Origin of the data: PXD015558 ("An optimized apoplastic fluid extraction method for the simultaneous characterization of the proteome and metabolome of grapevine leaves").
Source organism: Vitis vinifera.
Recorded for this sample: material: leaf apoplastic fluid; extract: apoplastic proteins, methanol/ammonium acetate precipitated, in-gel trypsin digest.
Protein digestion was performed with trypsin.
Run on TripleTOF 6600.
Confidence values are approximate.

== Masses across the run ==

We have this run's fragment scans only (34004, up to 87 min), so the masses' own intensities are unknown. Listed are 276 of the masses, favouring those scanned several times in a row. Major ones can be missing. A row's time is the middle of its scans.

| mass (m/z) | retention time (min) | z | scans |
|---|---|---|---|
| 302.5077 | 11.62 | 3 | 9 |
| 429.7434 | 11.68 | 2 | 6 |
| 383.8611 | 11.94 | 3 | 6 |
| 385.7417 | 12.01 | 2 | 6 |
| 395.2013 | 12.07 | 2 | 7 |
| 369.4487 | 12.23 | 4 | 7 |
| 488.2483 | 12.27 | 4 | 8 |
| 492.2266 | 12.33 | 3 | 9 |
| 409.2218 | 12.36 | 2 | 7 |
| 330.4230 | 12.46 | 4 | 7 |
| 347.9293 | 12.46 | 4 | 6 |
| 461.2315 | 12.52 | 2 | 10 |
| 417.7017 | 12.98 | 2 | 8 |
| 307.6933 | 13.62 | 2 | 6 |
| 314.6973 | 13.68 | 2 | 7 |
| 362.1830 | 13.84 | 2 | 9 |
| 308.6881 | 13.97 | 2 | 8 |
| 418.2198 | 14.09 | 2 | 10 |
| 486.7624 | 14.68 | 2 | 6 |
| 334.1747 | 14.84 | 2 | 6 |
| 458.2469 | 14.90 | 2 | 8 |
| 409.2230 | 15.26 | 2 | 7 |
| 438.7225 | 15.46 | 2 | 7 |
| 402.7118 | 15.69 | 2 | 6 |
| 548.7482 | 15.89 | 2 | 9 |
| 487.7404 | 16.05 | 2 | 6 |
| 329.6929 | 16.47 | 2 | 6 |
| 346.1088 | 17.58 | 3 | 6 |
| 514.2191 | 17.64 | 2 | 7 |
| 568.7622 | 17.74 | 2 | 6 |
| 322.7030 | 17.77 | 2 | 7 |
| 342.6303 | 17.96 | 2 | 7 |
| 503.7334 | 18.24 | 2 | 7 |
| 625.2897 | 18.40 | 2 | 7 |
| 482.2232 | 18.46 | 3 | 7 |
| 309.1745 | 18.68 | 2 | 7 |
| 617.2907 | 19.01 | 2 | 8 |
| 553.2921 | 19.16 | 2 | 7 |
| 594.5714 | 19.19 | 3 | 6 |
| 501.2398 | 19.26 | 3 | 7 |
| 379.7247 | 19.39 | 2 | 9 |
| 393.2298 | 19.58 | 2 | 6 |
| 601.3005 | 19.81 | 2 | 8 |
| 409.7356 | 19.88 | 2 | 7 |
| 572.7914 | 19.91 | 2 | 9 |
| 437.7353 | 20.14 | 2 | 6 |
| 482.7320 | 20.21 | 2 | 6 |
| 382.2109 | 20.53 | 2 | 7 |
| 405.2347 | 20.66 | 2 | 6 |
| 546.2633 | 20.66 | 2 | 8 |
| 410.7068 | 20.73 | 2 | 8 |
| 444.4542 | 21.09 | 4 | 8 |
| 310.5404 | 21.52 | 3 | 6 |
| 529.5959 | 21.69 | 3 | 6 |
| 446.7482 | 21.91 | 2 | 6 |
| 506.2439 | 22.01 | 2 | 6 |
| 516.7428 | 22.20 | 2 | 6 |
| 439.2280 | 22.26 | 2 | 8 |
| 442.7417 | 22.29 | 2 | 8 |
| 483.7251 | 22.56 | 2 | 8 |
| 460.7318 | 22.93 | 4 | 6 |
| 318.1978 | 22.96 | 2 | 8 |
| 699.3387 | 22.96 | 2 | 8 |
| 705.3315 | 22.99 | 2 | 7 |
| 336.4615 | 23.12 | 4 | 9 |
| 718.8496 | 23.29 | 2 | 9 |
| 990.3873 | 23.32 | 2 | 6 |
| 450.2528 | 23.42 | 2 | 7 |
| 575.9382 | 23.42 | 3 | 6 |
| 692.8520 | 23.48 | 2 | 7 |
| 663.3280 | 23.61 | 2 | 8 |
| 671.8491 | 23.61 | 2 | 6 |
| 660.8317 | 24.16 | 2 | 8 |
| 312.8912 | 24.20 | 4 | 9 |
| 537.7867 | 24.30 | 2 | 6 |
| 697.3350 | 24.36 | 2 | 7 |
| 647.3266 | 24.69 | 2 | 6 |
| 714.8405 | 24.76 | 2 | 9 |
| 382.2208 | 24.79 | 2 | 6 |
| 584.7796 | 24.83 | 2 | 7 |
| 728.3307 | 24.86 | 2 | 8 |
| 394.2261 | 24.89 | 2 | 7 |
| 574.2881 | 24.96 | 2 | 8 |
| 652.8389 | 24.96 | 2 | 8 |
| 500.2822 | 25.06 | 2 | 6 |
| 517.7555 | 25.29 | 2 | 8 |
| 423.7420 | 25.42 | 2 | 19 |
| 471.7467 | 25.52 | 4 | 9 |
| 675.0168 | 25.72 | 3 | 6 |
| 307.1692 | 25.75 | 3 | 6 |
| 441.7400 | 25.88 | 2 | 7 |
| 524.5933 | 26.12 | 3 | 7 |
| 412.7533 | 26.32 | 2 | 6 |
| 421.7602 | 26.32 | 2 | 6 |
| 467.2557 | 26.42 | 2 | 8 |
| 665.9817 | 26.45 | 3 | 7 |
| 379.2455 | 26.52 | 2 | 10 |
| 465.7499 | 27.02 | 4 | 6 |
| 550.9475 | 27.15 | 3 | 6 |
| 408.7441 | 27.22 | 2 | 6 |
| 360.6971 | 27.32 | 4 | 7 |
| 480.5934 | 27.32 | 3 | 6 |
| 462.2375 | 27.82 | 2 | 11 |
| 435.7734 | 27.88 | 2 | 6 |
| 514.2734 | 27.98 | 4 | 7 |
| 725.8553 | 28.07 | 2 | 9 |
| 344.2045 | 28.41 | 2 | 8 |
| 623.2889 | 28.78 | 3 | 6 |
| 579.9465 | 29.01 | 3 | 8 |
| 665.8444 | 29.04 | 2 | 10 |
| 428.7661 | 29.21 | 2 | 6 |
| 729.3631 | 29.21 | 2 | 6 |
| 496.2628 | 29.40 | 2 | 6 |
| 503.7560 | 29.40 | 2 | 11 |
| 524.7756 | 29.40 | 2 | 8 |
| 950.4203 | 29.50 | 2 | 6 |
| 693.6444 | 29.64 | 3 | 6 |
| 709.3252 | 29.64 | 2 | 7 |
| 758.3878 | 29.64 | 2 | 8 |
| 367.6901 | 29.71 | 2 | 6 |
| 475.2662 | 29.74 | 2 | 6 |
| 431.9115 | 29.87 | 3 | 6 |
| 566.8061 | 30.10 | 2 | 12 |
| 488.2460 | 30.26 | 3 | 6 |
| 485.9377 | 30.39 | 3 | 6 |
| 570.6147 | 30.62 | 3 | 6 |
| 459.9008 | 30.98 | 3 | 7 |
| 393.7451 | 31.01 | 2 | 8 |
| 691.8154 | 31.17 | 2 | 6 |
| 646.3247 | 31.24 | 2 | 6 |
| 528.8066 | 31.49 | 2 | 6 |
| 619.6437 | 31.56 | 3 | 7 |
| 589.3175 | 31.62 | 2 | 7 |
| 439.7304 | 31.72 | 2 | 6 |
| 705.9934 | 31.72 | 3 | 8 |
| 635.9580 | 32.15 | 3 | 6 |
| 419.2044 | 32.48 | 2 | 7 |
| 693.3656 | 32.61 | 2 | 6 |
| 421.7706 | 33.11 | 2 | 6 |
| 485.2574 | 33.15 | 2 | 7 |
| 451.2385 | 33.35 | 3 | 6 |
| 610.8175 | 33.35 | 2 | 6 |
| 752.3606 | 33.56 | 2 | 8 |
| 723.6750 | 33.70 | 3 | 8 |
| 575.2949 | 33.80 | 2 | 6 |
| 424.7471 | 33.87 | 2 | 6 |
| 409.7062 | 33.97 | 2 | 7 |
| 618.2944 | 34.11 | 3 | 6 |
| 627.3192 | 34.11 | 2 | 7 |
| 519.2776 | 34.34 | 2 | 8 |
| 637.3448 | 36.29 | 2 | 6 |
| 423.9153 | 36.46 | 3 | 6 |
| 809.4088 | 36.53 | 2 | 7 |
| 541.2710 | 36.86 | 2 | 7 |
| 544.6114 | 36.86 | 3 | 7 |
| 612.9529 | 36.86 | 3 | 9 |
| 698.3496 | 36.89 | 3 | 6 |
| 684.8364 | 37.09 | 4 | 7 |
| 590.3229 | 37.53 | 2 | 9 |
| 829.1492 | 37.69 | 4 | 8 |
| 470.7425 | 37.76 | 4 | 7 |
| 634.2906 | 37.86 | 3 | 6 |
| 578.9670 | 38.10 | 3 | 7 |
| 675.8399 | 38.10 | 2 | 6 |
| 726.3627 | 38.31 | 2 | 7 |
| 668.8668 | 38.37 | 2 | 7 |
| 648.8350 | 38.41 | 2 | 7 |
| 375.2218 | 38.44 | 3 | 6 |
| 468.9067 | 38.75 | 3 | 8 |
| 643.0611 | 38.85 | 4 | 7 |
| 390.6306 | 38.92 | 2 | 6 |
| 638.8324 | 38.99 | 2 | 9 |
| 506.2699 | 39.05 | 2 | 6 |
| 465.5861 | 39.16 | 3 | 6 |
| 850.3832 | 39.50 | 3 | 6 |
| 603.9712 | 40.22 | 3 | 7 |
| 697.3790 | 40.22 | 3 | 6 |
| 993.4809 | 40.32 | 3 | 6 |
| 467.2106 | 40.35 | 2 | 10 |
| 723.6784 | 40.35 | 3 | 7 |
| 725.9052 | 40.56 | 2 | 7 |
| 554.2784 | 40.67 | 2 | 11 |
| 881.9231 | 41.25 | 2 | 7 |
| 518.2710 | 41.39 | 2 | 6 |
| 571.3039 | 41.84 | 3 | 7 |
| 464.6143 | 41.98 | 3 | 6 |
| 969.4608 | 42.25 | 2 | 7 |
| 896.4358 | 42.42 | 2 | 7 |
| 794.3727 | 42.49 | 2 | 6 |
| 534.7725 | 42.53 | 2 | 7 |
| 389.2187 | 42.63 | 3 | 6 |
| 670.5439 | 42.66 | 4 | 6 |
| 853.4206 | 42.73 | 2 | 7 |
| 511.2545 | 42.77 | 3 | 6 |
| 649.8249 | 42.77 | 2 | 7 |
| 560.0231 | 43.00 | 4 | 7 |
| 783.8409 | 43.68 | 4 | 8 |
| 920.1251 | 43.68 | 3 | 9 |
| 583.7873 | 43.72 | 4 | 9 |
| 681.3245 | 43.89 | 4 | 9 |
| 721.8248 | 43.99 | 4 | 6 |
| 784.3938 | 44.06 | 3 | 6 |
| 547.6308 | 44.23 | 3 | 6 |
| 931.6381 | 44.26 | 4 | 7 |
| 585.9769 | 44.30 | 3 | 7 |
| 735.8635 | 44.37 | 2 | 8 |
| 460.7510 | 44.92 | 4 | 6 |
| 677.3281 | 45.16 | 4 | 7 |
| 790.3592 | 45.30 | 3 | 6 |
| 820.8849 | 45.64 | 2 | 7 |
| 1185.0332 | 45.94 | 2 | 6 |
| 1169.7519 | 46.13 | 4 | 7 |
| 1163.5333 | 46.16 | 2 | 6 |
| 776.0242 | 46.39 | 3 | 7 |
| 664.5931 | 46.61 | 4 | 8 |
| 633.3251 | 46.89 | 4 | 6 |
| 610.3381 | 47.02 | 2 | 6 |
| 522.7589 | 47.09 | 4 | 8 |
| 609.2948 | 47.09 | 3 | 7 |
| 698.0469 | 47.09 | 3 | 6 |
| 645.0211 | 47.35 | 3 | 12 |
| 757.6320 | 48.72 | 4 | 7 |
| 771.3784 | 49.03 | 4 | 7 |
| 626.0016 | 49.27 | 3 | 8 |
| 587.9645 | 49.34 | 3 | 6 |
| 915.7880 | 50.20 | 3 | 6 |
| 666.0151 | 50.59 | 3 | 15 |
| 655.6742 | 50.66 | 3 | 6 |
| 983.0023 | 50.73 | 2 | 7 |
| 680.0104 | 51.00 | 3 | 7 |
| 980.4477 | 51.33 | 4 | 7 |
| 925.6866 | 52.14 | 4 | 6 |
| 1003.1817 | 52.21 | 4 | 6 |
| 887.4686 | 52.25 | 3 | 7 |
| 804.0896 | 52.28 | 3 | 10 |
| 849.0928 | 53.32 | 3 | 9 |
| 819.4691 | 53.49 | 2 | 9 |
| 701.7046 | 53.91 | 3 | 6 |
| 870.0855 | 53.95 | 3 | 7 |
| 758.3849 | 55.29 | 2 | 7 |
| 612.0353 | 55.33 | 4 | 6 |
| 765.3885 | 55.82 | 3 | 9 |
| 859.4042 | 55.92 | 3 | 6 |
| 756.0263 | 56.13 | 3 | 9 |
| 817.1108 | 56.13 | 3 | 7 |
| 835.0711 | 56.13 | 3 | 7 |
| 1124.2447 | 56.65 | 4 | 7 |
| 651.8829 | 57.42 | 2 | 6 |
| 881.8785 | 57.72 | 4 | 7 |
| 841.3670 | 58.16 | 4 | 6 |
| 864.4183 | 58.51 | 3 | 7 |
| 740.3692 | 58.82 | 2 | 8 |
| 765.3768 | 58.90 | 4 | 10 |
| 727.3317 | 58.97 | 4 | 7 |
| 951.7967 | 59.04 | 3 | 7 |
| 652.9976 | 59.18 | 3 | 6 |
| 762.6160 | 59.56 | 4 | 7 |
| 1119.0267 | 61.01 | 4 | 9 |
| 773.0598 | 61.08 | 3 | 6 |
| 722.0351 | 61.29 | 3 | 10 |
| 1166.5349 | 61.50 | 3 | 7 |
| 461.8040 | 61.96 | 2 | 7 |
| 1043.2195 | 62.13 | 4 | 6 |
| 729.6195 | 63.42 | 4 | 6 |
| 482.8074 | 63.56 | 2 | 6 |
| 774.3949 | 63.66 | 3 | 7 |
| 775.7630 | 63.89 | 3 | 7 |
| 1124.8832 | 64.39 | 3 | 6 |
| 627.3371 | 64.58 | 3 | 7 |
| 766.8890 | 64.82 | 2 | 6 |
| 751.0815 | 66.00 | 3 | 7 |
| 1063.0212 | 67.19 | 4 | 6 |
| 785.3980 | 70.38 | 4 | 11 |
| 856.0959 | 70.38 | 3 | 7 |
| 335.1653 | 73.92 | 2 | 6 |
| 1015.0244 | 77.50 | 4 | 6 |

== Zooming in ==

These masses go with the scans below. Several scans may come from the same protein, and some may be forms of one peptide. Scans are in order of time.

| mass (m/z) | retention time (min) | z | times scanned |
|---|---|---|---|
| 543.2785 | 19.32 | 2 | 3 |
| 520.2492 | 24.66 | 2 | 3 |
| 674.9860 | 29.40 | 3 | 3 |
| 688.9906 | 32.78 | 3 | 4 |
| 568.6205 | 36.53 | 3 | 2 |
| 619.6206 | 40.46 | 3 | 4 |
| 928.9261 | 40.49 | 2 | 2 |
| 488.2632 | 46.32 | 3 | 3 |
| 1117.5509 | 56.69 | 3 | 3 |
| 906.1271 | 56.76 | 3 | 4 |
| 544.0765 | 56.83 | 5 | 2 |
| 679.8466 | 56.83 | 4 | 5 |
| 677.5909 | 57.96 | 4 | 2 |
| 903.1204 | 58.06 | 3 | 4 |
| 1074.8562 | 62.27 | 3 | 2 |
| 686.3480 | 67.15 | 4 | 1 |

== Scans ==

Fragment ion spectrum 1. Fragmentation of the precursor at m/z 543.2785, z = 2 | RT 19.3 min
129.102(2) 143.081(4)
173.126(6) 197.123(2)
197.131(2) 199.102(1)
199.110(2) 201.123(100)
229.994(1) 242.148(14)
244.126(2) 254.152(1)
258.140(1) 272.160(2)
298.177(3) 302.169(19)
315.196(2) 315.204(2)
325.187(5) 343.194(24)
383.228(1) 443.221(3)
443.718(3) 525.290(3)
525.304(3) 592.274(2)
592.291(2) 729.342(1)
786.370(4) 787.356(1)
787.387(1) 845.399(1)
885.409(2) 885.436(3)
Assigned peaks:
- 592.291: y5
- 729.342: y6 +H
- 786.370: y7 +G
- 885.436: y8 +V
- 443.221: y8 2+
- 201.123: b2 +SI
- 173.126: a2
- 258.140: internal LSG
- 443.718: y8 2+ 13C
Proposed sequence: SIVGHC[+57.0215]LSGR (highly likely)
From: Peptidase A1 domain-containing protein (VitviT2T_027063, A0ABY9DQT2)

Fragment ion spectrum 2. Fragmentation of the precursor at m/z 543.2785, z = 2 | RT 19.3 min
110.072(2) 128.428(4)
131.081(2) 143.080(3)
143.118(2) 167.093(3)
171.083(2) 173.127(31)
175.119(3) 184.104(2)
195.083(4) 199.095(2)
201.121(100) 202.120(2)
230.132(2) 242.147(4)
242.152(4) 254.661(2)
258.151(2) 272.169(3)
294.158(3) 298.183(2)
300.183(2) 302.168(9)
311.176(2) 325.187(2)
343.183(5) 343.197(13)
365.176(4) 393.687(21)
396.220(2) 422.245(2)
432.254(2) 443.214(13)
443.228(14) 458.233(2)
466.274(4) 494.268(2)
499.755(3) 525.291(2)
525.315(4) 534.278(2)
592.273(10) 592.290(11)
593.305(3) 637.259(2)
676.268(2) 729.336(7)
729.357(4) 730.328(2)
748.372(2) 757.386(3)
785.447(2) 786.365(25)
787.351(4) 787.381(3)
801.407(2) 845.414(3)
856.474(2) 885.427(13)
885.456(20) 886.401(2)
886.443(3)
Same precursor as scan 1 and at about the same time. Recurring here: scan 1's b2, y5, y6, y7, y8 and y8 2+.
Assigned peaks:
- 175.119: y1 +R
- 432.254: y4 +LSG
- 592.290: y5 +C[+57.0215]
- 729.336: y6 +H
- 365.176: y6 2+
- 786.365: y7 +G
- 393.687: y7 2+
- 885.427: y8 +V
- 443.228: y8 2+
- 499.755: y9 2+ +I
- 201.121: b2 +SI
- 300.183: b3 +V
- 494.268: b5 +GH
- 173.127: a2
- 466.274: a5
- 534.278: parent-H2O 2+
- 167.093: internal GH-CO
- 195.083: internal GH
- 294.158: internal VGH
- 110.072: Imm-H
- 202.120: b2 13C
- 730.328: y6 13C
- 787.381: y7 13C
- 886.443: y8 13C
Proposed sequence: SIVGHC[+57.0215]LSGR (almost certain)
From: Peptidase A1 domain-containing protein (VitviT2T_027063, A0ABY9DQT2)

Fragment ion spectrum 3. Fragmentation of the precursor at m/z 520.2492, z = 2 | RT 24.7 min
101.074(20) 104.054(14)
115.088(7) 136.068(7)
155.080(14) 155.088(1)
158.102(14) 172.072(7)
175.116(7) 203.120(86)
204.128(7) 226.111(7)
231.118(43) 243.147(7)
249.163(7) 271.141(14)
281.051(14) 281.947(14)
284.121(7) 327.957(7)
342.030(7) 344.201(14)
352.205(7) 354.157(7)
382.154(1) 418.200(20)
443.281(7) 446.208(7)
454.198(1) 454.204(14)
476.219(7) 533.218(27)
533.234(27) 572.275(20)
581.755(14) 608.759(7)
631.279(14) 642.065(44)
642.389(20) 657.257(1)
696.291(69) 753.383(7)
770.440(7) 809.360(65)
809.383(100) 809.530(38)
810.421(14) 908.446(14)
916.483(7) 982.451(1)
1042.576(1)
Assigned peaks:
- 175.116: y1 +R
- 418.200: y3 +NE
- 533.234: y4 +D
- 696.291: y5 +Y
- 809.383: y6 +I
- 908.446: y7 +V
- 231.118: b2 +MV
- 344.201: b3 +I
- 446.208: y7-NH3 2+
- 203.120: a2
- 104.054: Imm-M
Proposed sequence: MVIYDNER (almost certain)
From: Peptidase A1 domain-containing protein (VitviT2T_027063, A0ABY9DQT2)

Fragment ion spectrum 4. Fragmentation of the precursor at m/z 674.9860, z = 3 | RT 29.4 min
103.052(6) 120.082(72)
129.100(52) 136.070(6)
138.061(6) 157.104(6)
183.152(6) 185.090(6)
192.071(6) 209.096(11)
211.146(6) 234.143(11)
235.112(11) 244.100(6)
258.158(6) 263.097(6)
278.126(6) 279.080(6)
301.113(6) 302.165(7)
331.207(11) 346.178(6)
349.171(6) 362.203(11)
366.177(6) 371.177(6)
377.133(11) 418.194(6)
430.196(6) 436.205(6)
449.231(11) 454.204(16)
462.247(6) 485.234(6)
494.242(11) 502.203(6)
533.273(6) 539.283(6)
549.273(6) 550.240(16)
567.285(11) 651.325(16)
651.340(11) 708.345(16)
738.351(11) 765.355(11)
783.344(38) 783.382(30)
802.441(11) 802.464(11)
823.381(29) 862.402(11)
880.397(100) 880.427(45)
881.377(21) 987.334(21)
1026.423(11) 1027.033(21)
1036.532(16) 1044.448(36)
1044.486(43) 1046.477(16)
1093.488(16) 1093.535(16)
Assigned peaks:
- 362.203: y3 +NTK
- 449.231: y4 +S
- 651.325: y6 +TT
- 708.345: y7 +G
- 823.381: y8 +D
- 880.397: y9 +G
- 1093.535: y12 +GGV
- 209.096: b2 +AH
- 454.204: b5 +SAS
- 567.285: b6 +L
- 783.382: b8 +TD
- 494.242: b10 2+ +FG
- 1044.486: b11 +G
- 129.100: y1-H2O
- 533.273: y5-NH3
- 346.178: y7-NH3 2+
- 862.402: y9-H2O
- 278.126: b3-H2O
- 349.171: b4-H2O
- 436.205: b5-H2O
- 549.273: b6-H2O
- 765.355: b8-H2O
- 485.234: b10-H2O 2+
- 1026.423: b11-H2O
- 302.165: internal SLT
- 120.082: Imm-F
Proposed sequence: AHSASLTDFGGVGDGTTSNTK (almost certain)
From: Polygalacturonase (VitviT2T_001699, A0ABY9BGC7)

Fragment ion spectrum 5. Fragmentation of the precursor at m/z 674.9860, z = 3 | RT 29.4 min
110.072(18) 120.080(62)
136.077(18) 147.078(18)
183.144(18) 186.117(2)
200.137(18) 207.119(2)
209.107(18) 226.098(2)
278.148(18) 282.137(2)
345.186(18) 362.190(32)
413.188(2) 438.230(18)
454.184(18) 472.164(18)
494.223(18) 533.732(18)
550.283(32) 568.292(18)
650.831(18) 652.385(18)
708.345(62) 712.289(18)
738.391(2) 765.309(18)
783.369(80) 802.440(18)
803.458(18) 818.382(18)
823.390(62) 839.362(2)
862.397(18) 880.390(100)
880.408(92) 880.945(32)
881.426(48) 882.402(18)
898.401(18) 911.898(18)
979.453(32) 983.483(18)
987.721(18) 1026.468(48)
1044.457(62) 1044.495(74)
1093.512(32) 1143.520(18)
The same precursor as scan 4 and at about the same time. Shared peaks include scan 4's b8, y7, y8, y9 and y12.
Assigned peaks:
- 362.190: y3 +NTK
- 550.283: y5 +TS
- 708.345: y7 +GT
- 823.390: y8 +D
- 880.408: y9 +G
- 979.453: y10 +V
- 1093.512: y12 +GG
- 209.107: b2 +AH
- 783.369: b8
- 494.223: b10 2+ +FG
- 1044.457: b11 +G
- 1143.520: b12 +V
- 345.186: y3-NH3
- 862.397: y9-H2O
- 1026.468: b11-H2O
- 110.072: Imm-H
- 120.080: Imm-F
- 881.426: y9 13C
Proposed sequence: AHSASLTDFGGVGDGTTSNTK (almost certain)
From: Polygalacturonase (VitviT2T_001699, A0ABY9BGC7)

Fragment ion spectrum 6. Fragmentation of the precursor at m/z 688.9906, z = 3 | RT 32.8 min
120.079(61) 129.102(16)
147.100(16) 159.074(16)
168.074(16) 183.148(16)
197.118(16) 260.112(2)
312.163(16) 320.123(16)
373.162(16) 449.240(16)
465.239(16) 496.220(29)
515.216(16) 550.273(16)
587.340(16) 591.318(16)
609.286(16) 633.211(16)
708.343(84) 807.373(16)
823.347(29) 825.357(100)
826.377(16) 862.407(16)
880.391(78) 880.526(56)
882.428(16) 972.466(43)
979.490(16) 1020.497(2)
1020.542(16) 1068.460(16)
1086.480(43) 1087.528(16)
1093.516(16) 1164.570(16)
Compared with scan 4, the neutral mass is about 42.01 Da heavier. Recurring here: scan 4's y4, y7, y9 and y12. Shifted by that mass: that scan's b5 to 496.220, b6 to 609.286, b11 to 1086.480.
Assigned peaks:
- 449.240: y4
- 550.273: y5 +T
- 708.343: y7 +GT
- 823.347: y8 +D
- 880.391: y9 +G
- 979.490: y10 +V
- 1093.516: y12 +GG
- 496.220: b5
- 609.286: b6 +L
- 825.357: b8 +TD
- 972.466: b9 +F
- 515.216: b10 2+ +G
- 1086.480: b11 +G
- 129.102: y1-H2O
- 862.407: y9-H2O
- 320.123: b3-H2O
- 807.373: b8-H2O
- 1068.460: b11-H2O
- 159.074: internal SA
- 120.079: Imm-F
Proposed sequence: [+42.0106]-AHSASLTDFGGVGDGTTSNTK (highly likely)
From: Polygalacturonase (VitviT2T_001699, A0ABY9BGC7)

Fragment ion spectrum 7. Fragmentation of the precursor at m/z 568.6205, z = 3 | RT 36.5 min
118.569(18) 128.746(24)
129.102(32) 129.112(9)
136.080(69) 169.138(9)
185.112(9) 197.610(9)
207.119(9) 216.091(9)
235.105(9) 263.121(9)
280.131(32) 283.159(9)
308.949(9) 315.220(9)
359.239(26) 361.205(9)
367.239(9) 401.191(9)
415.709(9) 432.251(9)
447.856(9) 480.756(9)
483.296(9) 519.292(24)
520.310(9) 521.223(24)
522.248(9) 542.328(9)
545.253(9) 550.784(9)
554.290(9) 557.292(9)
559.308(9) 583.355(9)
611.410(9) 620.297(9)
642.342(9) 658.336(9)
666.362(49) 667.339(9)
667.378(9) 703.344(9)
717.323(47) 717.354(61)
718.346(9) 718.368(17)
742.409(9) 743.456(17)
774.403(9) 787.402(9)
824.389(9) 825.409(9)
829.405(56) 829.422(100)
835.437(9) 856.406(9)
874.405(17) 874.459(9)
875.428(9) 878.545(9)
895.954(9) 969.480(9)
Assigned peaks:
- 361.205: y2 +WR
- 521.223: y3 +C[+57.0215]
- 620.297: y4 +V
- 717.354: y5 +P
- 415.709: y6 2+ +L
- 667.339: y11 2+
- 658.336: b6
- 787.402: b7 +E
- 874.405: b8 +S
- 856.406: b8-H2O
- 969.480: b9-H2O
- 129.112: Imm-R
- 718.346: y5 13C
- 718.368: y5 13C
Proposed sequence: LKETADESLPVC[+57.0215]WR (highly likely)
From: Peptidase A1 domain-containing protein (VitviT2T_027063, A0ABY9DQT2)

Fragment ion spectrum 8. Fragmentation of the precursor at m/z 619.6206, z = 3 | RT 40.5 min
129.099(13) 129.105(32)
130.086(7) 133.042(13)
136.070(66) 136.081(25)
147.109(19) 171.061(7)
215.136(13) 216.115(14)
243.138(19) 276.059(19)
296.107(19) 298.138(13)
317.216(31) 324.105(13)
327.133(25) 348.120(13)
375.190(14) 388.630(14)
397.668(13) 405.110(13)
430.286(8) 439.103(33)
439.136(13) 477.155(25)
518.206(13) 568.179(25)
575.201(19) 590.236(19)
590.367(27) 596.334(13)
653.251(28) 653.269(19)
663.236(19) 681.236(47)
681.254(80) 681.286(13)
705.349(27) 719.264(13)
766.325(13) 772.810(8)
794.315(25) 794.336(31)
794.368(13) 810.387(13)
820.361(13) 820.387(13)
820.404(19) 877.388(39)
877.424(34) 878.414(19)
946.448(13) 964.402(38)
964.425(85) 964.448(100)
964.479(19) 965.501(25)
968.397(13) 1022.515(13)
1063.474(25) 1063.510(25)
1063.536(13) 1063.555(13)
Assigned peaks:
- 147.109: y1 +K
- 317.216: y3 +AV
- 430.286: y4 +I
- 705.349: y6 +DC[+57.0215]
- 820.387: y7 +D
- 877.424: y8 +G
- 964.448: y9 +S
- 1063.510: y10 +V
- 243.138: b2 +IE
- 518.206: b4 +DC[+57.0215]
- 681.254: b5 +Y
- 794.336: b6 +I
- 129.099: y1-H2O
- 130.086: y1-NH3
- 946.448: y9-H2O
- 663.236: b5-H2O
- 215.136: a2
- 653.251: a5
- 405.110: internal EDC[+57.0215]
- 568.179: internal EDC[+57.0215]Y
- 133.042: Imm-C(cam)
- 878.414: y8 13C
Proposed sequence: IEDC[+57.0215]YIVSGDDC[+57.0215]IAVK (almost certain)
From: Polygalacturonase (VitviT2T_001699, A0ABY9BGC7)

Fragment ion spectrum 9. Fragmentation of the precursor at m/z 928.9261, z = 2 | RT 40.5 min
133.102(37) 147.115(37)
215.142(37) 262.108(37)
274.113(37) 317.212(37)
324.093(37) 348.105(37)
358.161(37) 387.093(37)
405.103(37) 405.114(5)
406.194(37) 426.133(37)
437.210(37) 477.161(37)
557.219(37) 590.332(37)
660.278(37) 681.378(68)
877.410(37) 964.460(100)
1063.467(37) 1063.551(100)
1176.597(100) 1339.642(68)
The same neutral mass as scan 8, at another charge and at about the same time. Recurring here: scan 8's y1, y3, y8 and y9.
Assigned peaks:
- 147.115: y1 +K
- 317.212: y3 +AV
- 590.332: y5 +C[+57.0215]I
- 877.410: y8 +GDD
- 964.460: y9 +S
- 1063.467: y10 +V
- 1176.597: y11 +I
- 1339.642: y12 +Y
- 358.161: b3 +IED
- 215.142: a2
- 387.093: internal EDC[+57.0215]-H2O
- 405.103: internal EDC[+57.0215]
Proposed sequence: IEDC[+57.0215]YIVSGDDC[+57.0215]IAVK (almost certain)
From: Polygalacturonase (VitviT2T_001699, A0ABY9BGC7)

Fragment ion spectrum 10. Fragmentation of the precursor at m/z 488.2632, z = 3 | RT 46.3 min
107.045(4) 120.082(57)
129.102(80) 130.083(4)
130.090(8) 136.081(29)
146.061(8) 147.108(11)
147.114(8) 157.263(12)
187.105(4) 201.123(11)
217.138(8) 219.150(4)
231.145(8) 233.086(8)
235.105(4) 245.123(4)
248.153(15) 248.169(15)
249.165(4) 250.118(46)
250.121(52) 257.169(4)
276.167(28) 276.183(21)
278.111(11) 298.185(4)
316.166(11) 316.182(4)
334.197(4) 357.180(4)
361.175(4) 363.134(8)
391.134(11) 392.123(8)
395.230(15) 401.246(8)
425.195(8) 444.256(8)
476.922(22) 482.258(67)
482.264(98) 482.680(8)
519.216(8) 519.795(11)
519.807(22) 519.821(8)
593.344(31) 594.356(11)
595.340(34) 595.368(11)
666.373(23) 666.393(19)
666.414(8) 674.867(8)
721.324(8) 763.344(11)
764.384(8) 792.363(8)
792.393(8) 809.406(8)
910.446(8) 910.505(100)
Assigned peaks:
- 147.114: y1 +K
- 248.153: y2 +T
- 395.230: y3 +F
- 482.264: y4 +S
- 595.340: y5 +L
- 298.185: y5 2+
- 666.373: y6 +A
- 910.505: y8 +PF
- 519.807: y9 2+ +K
- 593.344: y10 2+ +F
- 674.867: y11 2+ +Y
- 278.111: b2 +NY
- 425.195: b3 +F
- 129.102: y1-H2O
- 130.083: y1-NH3
- 250.118: a2
- 482.258: parent-H2O 3+
- 201.123: internal LS
- 235.105: internal SF
- 276.167: internal FK
- 316.166: internal PFA
- 444.256: internal KPFA
- 120.082: Imm-F
Proposed sequence: NYFKPFALSFTK (almost certain)
From: Peptidase A1 domain-containing protein (VitviT2T_027063, A0ABY9DQT2)

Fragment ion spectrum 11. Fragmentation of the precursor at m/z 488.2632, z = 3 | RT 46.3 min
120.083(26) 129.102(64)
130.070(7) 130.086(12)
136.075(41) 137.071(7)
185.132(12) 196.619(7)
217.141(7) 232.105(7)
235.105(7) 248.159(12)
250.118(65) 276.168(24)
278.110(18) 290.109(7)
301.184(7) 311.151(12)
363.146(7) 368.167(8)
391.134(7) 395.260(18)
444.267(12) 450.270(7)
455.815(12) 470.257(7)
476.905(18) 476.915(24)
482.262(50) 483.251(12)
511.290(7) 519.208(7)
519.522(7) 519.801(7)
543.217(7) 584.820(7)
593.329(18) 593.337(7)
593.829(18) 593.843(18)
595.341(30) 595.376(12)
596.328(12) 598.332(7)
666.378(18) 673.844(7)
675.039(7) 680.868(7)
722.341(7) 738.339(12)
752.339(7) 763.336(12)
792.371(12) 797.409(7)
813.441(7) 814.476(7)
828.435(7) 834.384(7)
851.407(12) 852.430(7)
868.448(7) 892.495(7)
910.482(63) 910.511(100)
Same precursor as scan 10 and at about the same time. The peaks in common include scan 10's b2, y2, y4, y5, y6, y8, y9 2+ and y10 2+.
Assigned peaks:
- 248.159: y2 +TK
- 482.262: y4 +SF
- 595.341: y5 +L
- 666.378: y6 +A
- 813.441: y7 +F
- 910.511: y8 +P
- 519.801: y9 2+ +K
- 593.337: y10 2+ +F
- 278.110: b2 +NY
- 797.409: b6
- 868.448: b7 +A
- 129.102: y1-H2O
- 130.086: y1-NH3
- 892.495: y8-H2O
- 511.290: y9-NH3 2+
- 584.820: y10-NH3 2+
- 851.407: b7-NH3
- 250.118: a2
- 235.105: internal SF
- 276.168: internal FK
- 120.083: Imm-F
- 136.075: Imm-Y
Proposed sequence: NYFKPFALSFTK (almost certain)
From: Peptidase A1 domain-containing protein (VitviT2T_027063, A0ABY9DQT2)

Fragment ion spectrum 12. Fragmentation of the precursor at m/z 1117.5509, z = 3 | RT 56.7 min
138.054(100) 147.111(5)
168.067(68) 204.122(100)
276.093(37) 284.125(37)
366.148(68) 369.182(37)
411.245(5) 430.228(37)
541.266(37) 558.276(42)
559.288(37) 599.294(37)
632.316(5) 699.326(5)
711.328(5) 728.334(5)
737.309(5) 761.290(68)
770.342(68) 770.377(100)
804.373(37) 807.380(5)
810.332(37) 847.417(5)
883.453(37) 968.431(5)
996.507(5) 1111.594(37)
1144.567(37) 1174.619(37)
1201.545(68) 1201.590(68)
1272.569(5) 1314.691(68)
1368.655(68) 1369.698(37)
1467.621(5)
Assigned peaks:
- 147.111: y1 +K
- 430.228: y4 +GPE
- 558.276: y5 +Q
- 770.377: y7 +PD
- 883.453: y8 +L
- 996.507: y9 +L
- 1111.594: y10 +D
- 1368.655: y12 +PC[+57.0215]
- 1144.567: b10
- 1201.545: b11 +G
- 1314.691: b12 +I
- 541.266: y5-NH3
- 699.326: b13-H2O 2+
- 284.125: internal GPE
- 599.294: internal PC[+57.0215]DLL
- 761.290: internal PWTC[+57.0215]TD
Proposed sequence: KAPWTC[+57.0215]TDIAGITSGVVPQPC[+57.0215]DLLPDQGPEK (highly likely)
From: Polygalacturonase (VitviT2T_001699, A0ABY9BGC7)

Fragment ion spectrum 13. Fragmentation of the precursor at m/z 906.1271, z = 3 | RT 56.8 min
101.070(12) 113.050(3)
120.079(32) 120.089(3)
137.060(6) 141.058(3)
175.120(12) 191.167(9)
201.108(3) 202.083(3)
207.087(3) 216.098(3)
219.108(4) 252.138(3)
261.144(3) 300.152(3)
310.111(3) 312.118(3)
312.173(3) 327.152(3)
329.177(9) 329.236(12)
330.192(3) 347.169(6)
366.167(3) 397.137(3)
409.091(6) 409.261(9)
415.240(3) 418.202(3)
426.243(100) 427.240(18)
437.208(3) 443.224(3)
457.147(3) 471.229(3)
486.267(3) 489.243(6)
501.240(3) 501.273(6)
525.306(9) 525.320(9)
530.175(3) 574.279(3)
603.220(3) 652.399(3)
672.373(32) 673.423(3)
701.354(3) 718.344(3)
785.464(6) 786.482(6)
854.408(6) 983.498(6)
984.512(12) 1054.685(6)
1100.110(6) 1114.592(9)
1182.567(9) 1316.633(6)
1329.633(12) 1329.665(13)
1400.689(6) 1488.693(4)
Assigned peaks:
- 175.120: y1 +R
- 426.243: y4 +PPG
- 525.320: y5 +V
- 672.373: y6 +F
- 785.464: y7 +L
- 1114.592: y11
- 1316.633: y13 +SD
- 219.108: b2 +AF
- 347.169: b3 +Q
- 418.202: b4 +A
- 489.243: b5 +A
- 854.408: b8 +IDH
- 1182.567: b11 +LSQ
- 1329.665: b12 +F
- 1400.689: b13 +A
- 312.173: y3-NH3
- 983.498: y9-NH3
- 201.108: b2-H2O
- 471.229: b5-H2O
- 202.083: internal GGS
- 216.098: internal SQ
- 300.152: internal AID
- 329.177: internal LSQ
- 437.208: internal AIDH
- 101.070: Imm-Q
- 120.079: Imm-F
- 427.240: y4 13C
Proposed sequence: AFQAAIDHLSQFASDGGSQLFVPPGR (almost certain)
From: Polygalacturonase (VitviT2T_001699, A0ABY9BGC7)

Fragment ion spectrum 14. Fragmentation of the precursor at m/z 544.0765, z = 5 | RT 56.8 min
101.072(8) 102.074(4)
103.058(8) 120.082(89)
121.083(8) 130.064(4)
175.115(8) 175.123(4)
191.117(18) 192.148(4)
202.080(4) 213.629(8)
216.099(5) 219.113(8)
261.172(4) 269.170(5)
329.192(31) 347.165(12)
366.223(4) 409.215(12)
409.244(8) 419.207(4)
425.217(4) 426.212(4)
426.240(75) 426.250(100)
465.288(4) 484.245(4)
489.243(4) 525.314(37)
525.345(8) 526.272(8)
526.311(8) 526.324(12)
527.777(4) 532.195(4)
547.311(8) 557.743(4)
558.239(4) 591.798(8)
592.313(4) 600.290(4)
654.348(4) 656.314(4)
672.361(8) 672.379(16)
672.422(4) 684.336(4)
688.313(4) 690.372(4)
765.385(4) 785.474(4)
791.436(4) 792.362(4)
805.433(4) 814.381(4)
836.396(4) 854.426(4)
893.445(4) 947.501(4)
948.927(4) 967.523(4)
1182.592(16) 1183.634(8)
The same neutral mass as scan 13, in a different charge state and at about the same time. Recurring here: scan 13's b5, b8, b11, y1, y4, y5, y6 and y7.
Assigned peaks:
- 175.115: y1 +R
- 329.192: y3 +PG
- 426.250: y4 +P
- 213.629: y4 2+
- 525.314: y5 +V
- 672.379: y6 +F
- 785.474: y7 +L
- 219.113: b2 +AF
- 347.165: b3 +Q
- 489.243: b5 +AA
- 854.426: b8 +IDH
- 967.523: b9 +L
- 484.245: b9 2+
- 527.777: b10 2+ +S
- 1182.592: b11 +Q
- 591.798: b11 2+
- 409.215: y4-NH3
- 836.396: b8-H2O
- 419.207: b8-NH3 2+
- 656.314: b12-H2O 2+
- 893.445: b18-H2O 2+
- 191.117: a2
- 202.080: internal GGS
- 216.099: internal SQ
- 101.072: Imm-Q
- 120.082: Imm-F
- 121.083: Imm-F 13C
- 526.311: y5 13C
Proposed sequence: AFQAAIDHLSQFASDGGSQLFVPPGR (almost certain)
From: Polygalacturonase (VitviT2T_001699, A0ABY9BGC7)

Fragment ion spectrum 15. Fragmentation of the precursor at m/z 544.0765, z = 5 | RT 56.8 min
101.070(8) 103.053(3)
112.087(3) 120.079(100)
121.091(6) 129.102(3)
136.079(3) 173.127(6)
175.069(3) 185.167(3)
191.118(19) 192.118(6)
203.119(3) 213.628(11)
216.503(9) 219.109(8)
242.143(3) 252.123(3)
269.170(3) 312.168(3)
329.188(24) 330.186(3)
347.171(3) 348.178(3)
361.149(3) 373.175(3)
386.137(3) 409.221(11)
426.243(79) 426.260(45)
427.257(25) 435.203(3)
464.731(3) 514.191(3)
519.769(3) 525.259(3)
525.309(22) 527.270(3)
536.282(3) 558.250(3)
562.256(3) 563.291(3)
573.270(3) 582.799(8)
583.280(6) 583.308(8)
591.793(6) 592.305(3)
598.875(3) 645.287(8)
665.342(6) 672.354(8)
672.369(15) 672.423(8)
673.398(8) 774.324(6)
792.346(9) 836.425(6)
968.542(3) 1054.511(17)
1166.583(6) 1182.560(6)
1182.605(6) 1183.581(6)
Same precursor as scan 14 and at about the same time. Shared peaks include scan 14's b3, b11, b11 2+, y3, y4, y4 2+, y5 and y6.
Assigned peaks:
- 329.188: y3 +PGR
- 426.243: y4 +P
- 213.628: y4 2+
- 525.309: y5 +V
- 672.369: y6 +F
- 219.109: b2 +AF
- 347.171: b3 +Q
- 1054.511: b10
- 1182.605: b11 +Q
- 591.793: b11 2+
- 665.342: b12 2+ +F
- 312.168: y3-NH3
- 409.221: y4-NH3
- 836.425: b8-H2O
- 582.799: b11-H2O 2+
- 583.280: b11-NH3 2+
- 191.118: a2
- 242.143: internal QL
- 101.070: Imm-Q
- 112.087: Imm-R-NH3
- 120.079: Imm-F
- 192.118: a2 13C
- 330.186: y3 13C
- 583.308: b11-H2O 2+ 13C
- 592.305: b11 2+ 13C
Proposed sequence: AFQAAIDHLSQFASDGGSQLFVPPGR (highly likely)
From: Polygalacturonase (VitviT2T_001699, A0ABY9BGC7)

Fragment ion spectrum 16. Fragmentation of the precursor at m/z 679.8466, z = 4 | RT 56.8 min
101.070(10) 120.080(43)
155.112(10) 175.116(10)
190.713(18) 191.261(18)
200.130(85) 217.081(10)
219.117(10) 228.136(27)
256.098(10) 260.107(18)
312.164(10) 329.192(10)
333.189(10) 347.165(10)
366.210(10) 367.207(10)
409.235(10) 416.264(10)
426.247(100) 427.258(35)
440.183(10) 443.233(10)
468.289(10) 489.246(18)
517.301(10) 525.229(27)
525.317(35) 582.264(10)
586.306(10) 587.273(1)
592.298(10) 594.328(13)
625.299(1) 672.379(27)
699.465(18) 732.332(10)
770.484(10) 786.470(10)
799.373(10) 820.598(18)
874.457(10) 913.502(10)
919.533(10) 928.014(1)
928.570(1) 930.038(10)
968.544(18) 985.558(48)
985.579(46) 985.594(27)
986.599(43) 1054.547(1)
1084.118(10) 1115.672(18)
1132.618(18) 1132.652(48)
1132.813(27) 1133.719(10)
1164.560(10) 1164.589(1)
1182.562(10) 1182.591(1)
Same neutral mass as scan 13, at another charge and at about the same time. The peaks in common include that scan's b3, b5, b11, y1, y4, y5 and y6.
Assigned peaks:
- 175.116: y1 +R
- 329.192: y3 +PG
- 426.247: y4 +P
- 525.317: y5 +V
- 672.379: y6 +F
- 913.502: y8 +QL
- 219.117: b2 +AF
- 347.165: b3 +Q
- 489.246: b5 +AA
- 1054.547: b10
- 1182.591: b11 +Q
- 312.164: y3-NH3
- 409.235: y4-NH3
- 1164.589: b11-H2O
- 101.070: Imm-Q
- 120.080: Imm-F
- 427.258: y4 13C
Proposed sequence: AFQAAIDHLSQFASDGGSQLFVPPGR (highly likely)
From: Polygalacturonase (VitviT2T_001699, A0ABY9BGC7)

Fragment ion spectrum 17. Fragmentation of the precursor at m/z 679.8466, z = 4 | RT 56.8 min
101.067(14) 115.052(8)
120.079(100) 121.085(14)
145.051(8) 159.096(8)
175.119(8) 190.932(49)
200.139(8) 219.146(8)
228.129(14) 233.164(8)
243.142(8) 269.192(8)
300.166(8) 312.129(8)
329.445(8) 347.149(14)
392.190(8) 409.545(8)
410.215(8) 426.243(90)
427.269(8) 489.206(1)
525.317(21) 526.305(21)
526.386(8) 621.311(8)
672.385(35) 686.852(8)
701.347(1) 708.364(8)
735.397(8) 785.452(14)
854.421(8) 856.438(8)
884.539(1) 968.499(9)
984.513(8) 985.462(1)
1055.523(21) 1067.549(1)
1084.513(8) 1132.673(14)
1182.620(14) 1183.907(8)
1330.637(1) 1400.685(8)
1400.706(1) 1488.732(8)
Same precursor as scan 16 and at about the same time. Shared peaks include scan 16's y1, y4, y5 and y6.
Assigned peaks:
- 175.119: y1 +R
- 426.243: y4 +PPG
- 525.317: y5 +V
- 672.385: y6 +F
- 854.421: b8
- 1400.706: b13
- 115.052: internal GG
- 120.079: Imm-F
- 121.085: Imm-F 13C
Proposed sequence: AFQAAIDHLSQFASDGGSQLFVPPGR (highly likely)
From: Polygalacturonase (VitviT2T_001699, A0ABY9BGC7)

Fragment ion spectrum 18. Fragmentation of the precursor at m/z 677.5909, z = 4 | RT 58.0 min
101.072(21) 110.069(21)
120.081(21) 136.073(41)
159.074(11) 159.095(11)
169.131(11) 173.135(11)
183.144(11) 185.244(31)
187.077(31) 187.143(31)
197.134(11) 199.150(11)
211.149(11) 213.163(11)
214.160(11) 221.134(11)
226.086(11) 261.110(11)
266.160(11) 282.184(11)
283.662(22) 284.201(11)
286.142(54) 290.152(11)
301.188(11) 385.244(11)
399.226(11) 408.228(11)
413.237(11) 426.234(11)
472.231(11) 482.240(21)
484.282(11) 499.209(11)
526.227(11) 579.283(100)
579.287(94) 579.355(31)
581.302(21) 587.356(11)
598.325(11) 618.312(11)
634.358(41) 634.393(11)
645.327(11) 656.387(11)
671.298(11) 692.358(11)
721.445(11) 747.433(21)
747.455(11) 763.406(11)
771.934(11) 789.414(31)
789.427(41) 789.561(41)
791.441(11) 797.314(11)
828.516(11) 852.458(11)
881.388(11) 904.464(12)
Assigned peaks:
- 482.240: y4
- 579.287: y5 +P
- 290.152: y5 2+
- 789.427: y7 +PL
- 904.464: y8 +D
- 187.077: b2 +DA
- 286.142: b3 +V
- 399.226: b4 +L
- 598.325: y11-H2O 2+
- 581.302: b11-H2O 2+
- 159.074: a2
- 284.201: internal AVL
- 385.244: internal LLAS
- 101.072: Imm-Q
- 110.069: Imm-H
- 136.073: Imm-Y
- 159.095: Imm-W
Proposed sequence: DAVLLASQDEHEWPVIDPLPSYGR (highly likely)
From: Polygalacturonase (VitviT2T_001699, A0ABY9BGC7)

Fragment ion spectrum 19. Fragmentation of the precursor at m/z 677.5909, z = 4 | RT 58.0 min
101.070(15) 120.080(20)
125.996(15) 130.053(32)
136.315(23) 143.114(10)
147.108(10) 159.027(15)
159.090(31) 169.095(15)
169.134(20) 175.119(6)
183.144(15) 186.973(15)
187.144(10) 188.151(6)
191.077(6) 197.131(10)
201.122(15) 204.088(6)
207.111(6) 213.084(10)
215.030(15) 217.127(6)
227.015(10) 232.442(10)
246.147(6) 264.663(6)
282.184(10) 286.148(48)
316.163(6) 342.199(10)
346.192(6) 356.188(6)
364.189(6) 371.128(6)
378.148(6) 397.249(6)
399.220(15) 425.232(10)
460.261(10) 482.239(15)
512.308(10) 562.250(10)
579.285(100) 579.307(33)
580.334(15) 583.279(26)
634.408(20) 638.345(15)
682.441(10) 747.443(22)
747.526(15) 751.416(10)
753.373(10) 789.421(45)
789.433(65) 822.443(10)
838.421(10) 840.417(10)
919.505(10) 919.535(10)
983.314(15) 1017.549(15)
The same precursor as scan 18 and at about the same time. Shared peaks include that scan's b3, b4, y4, y5 and y7.
Assigned peaks:
- 175.119: y1 +R
- 482.239: y4 +SYG
- 579.285: y5 +P
- 789.421: y7 +PL
- 1017.549: y9 +ID
- 286.148: b3 +DAV
- 399.220: b4 +L
- 512.308: b5 +L
- 562.250: y5-NH3
- 101.070: Imm-Q
- 159.090: Imm-W
Proposed sequence: DAVLLASQDEHEWPVIDPLPSYGR (highly likely)
From: Polygalacturonase (VitviT2T_001699, A0ABY9BGC7)

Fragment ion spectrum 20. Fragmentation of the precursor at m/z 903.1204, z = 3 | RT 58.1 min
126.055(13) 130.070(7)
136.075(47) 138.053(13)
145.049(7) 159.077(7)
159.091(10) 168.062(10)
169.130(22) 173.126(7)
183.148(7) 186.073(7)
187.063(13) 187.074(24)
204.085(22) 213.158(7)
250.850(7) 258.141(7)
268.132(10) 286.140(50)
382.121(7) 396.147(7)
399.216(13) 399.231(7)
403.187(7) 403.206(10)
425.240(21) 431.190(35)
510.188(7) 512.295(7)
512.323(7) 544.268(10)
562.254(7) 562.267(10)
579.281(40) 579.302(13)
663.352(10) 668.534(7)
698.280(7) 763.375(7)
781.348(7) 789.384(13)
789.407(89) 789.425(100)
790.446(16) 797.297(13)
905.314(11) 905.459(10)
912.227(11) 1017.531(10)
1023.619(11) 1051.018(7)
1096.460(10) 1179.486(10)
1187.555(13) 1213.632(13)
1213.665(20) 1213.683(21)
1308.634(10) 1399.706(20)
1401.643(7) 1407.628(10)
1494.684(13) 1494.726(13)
The same neutral mass as scan 18, at another charge and at about the same time. Recurring here: that scan's b2, b3, b4, y5 and y7.
Assigned peaks:
- 579.281: y5
- 789.425: y7 +PL
- 1017.531: y9 +ID
- 1213.665: y11 +PV
- 1399.706: y12 +W
- 187.074: b2 +DA
- 286.140: b3 +V
- 399.231: b4 +L
- 512.295: b5 +L
- 1308.634: b12
- 1494.684: b13 +W
- 562.267: y5-NH3
- 268.132: b3-H2O
- 159.077: a2
- 258.141: a3
- 396.147: internal EHE
- 425.240: internal PVID
- 510.188: internal QDEH
- 136.075: Imm-Y
- 159.091: Imm-W
Proposed sequence: DAVLLASQDEHEWPVIDPLPSYGR (highly likely)
From: Polygalacturonase (VitviT2T_001699, A0ABY9BGC7)

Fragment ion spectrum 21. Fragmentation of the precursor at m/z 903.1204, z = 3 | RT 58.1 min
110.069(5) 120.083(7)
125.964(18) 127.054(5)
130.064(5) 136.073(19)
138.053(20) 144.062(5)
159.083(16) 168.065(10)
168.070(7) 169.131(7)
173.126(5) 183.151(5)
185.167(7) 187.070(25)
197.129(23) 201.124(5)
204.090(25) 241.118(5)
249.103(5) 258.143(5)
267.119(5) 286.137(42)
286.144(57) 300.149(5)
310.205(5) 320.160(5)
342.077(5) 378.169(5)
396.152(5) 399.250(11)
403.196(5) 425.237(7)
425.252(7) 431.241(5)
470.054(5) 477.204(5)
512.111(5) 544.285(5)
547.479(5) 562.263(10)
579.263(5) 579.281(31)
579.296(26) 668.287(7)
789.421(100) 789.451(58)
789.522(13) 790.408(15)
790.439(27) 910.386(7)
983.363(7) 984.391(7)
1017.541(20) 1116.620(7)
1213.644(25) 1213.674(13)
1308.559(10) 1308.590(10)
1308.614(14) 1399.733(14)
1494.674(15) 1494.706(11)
The same precursor as scan 20 and at about the same time. The peaks in common include scan 20's b3, b12, b13, y5, y7, y9, y11 and y12.
Assigned peaks:
- 579.281: y5
- 789.421: y7 +PL
- 1017.541: y9 +ID
- 1116.620: y10 +V
- 1213.644: y11 +P
- 1399.733: y12 +W
- 187.070: b2 +DA
- 286.137: b3 +V
- 1308.614: b12
- 1494.674: b13 +W
- 378.169: y3-NH3
- 562.263: y5-NH3
- 258.143: a3
- 310.205: internal PVI
- 396.152: internal EHE
- 425.237: internal PVID
- 110.069: Imm-H
- 136.073: Imm-Y
Proposed sequence: DAVLLASQDEHEWPVIDPLPSYGR (highly likely)
From: Polygalacturonase (VitviT2T_001699, A0ABY9BGC7)

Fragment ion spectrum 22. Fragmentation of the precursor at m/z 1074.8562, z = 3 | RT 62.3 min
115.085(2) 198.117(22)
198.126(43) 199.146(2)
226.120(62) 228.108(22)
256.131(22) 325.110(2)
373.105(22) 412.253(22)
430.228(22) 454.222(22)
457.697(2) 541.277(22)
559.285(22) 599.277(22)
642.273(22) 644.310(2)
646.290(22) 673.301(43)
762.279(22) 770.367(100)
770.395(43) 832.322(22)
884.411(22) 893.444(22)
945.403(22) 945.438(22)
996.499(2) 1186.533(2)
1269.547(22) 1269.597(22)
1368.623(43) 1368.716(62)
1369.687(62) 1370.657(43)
Compared with scan 12, the neutral mass is about 128.08 Da lighter. Recurring here: that scan's y4, y7 and y9.
Assigned peaks:
- 430.228: y4
- 673.301: y6 +DQ
- 770.367: y7 +P
- 996.499: y9 +LL
- 1368.623: y12 +PC[+57.0215]D
- 832.322: b7
- 945.403: b8 +I
- 1186.533: b11 +AGI
- 1269.597: b12-H2O
- 454.222: internal LPDQ
- 599.277: internal PC[+57.0215]DLL
Proposed sequence: APWTC[+57.0215]TDIAGITSGVVPQPC[+57.0215]DLLPDQGPEK (highly likely)
From: Polygalacturonase (VitviT2T_001699, A0ABY9BGC7)

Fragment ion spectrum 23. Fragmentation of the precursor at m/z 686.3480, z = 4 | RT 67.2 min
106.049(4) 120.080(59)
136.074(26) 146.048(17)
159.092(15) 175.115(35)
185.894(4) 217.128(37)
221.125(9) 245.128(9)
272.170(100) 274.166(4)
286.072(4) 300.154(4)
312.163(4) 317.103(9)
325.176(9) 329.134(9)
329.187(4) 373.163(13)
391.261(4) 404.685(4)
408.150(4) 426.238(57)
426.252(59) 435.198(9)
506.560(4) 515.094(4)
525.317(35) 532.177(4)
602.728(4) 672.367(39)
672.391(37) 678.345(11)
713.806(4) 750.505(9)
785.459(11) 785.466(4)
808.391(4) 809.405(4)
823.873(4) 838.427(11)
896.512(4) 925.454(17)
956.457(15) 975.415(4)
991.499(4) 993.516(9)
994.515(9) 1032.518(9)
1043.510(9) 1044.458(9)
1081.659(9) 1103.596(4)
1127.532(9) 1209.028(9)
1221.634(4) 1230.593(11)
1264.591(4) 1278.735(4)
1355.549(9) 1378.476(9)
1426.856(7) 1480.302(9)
Assigned peaks:
- 175.115: y1 +R
- 329.187: y3 +PG
- 426.252: y4 +P
- 525.317: y5 +V
- 672.391: y6 +F
- 785.466: y7 +L
- 245.128: b2 +[+26.0157]-AF
- 993.516: b9
- 678.345: b12 2+ +SQF
- 312.163: y3-NH3
- 896.512: y8-NH3
- 991.499: y19-H2O 2+
- 217.128: a2
- 300.154: internal AID
- 120.080: Imm-F
- 994.515: b9 13C
Proposed sequence: [+26.0157]-AFQAAIDHLSQFASDGGSQLFVPPGR (less likely)
From: Polygalacturonase (VitviT2T_001699, A0ABY9BGC7), if the peptide is right

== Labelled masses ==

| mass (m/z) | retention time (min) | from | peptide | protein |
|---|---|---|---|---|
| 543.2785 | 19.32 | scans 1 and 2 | SIVGHC[+57.0215]LSGR | Peptidase A1 domain-containing protein (A0ABY9DQT2) |
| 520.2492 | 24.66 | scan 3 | MVIYDNER | Peptidase A1 domain-containing protein (A0ABY9DQT2) |
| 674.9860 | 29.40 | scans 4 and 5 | AHSASLTDFGGVGDGTTSNTK | Polygalacturonase (A0ABY9BGC7) |
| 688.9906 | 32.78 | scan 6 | [+42.0106]-AHSASLTDFGGVGDGTTSNTK | Polygalacturonase (A0ABY9BGC7) |
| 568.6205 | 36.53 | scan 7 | LKETADESLPVC[+57.0215]WR | Peptidase A1 domain-containing protein (A0ABY9DQT2) |
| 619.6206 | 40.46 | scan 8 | IEDC[+57.0215]YIVSGDDC[+57.0215]IAVK | Polygalacturonase (A0ABY9BGC7) |
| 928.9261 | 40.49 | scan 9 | IEDC[+57.0215]YIVSGDDC[+57.0215]IAVK | Polygalacturonase (A0ABY9BGC7) |
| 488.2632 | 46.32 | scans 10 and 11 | NYFKPFALSFTK | Peptidase A1 domain-containing protein (A0ABY9DQT2) |
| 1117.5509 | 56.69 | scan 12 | KAPWTC[+57.0215]TDIAGITSGVVPQPC[+57.0215]DLLPDQGPEK | Polygalacturonase (A0ABY9BGC7) |
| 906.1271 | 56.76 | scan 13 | AFQAAIDHLSQFASDGGSQLFVPPGR | Polygalacturonase (A0ABY9BGC7) |
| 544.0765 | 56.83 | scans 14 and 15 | AFQAAIDHLSQFASDGGSQLFVPPGR | Polygalacturonase (A0ABY9BGC7) |
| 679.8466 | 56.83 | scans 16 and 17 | AFQAAIDHLSQFASDGGSQLFVPPGR | Polygalacturonase (A0ABY9BGC7) |
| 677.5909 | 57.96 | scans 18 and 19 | DAVLLASQDEHEWPVIDPLPSYGR | Polygalacturonase (A0ABY9BGC7) |
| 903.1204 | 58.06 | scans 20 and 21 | DAVLLASQDEHEWPVIDPLPSYGR | Polygalacturonase (A0ABY9BGC7) |
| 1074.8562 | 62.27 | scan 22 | APWTC[+57.0215]TDIAGITSGVVPQPC[+57.0215]DLLPDQGPEK | Polygalacturonase (A0ABY9BGC7) |
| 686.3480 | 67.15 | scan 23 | [+26.0157]-AFQAAIDHLSQFASDGGSQLFVPPGR (only a guess) | Polygalacturonase (A0ABY9BGC7), if the peptide is right |

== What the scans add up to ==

- Scans 1, 2, 3, 7, 10 and 11: 4 peptides of Peptidase A1 domain-containing protein (VitviT2T_027063, A0ABY9DQT2). These scans cover residues 222-231, 314-327, 340-351 and 400-407 of its 453 residues.
- Scans 4, 5, 6, 8, 9, 12, 13, 14, 15, 16, 17, 18, 19, 20, 21 and 22: 6 peptides of Polygalacturonase (VitviT2T_001699, A0ABY9BGC7). These scans cover residues 50-96, 115-138, 252-267 and 422-452 of its 480 residues. Scan 23 may belong here too.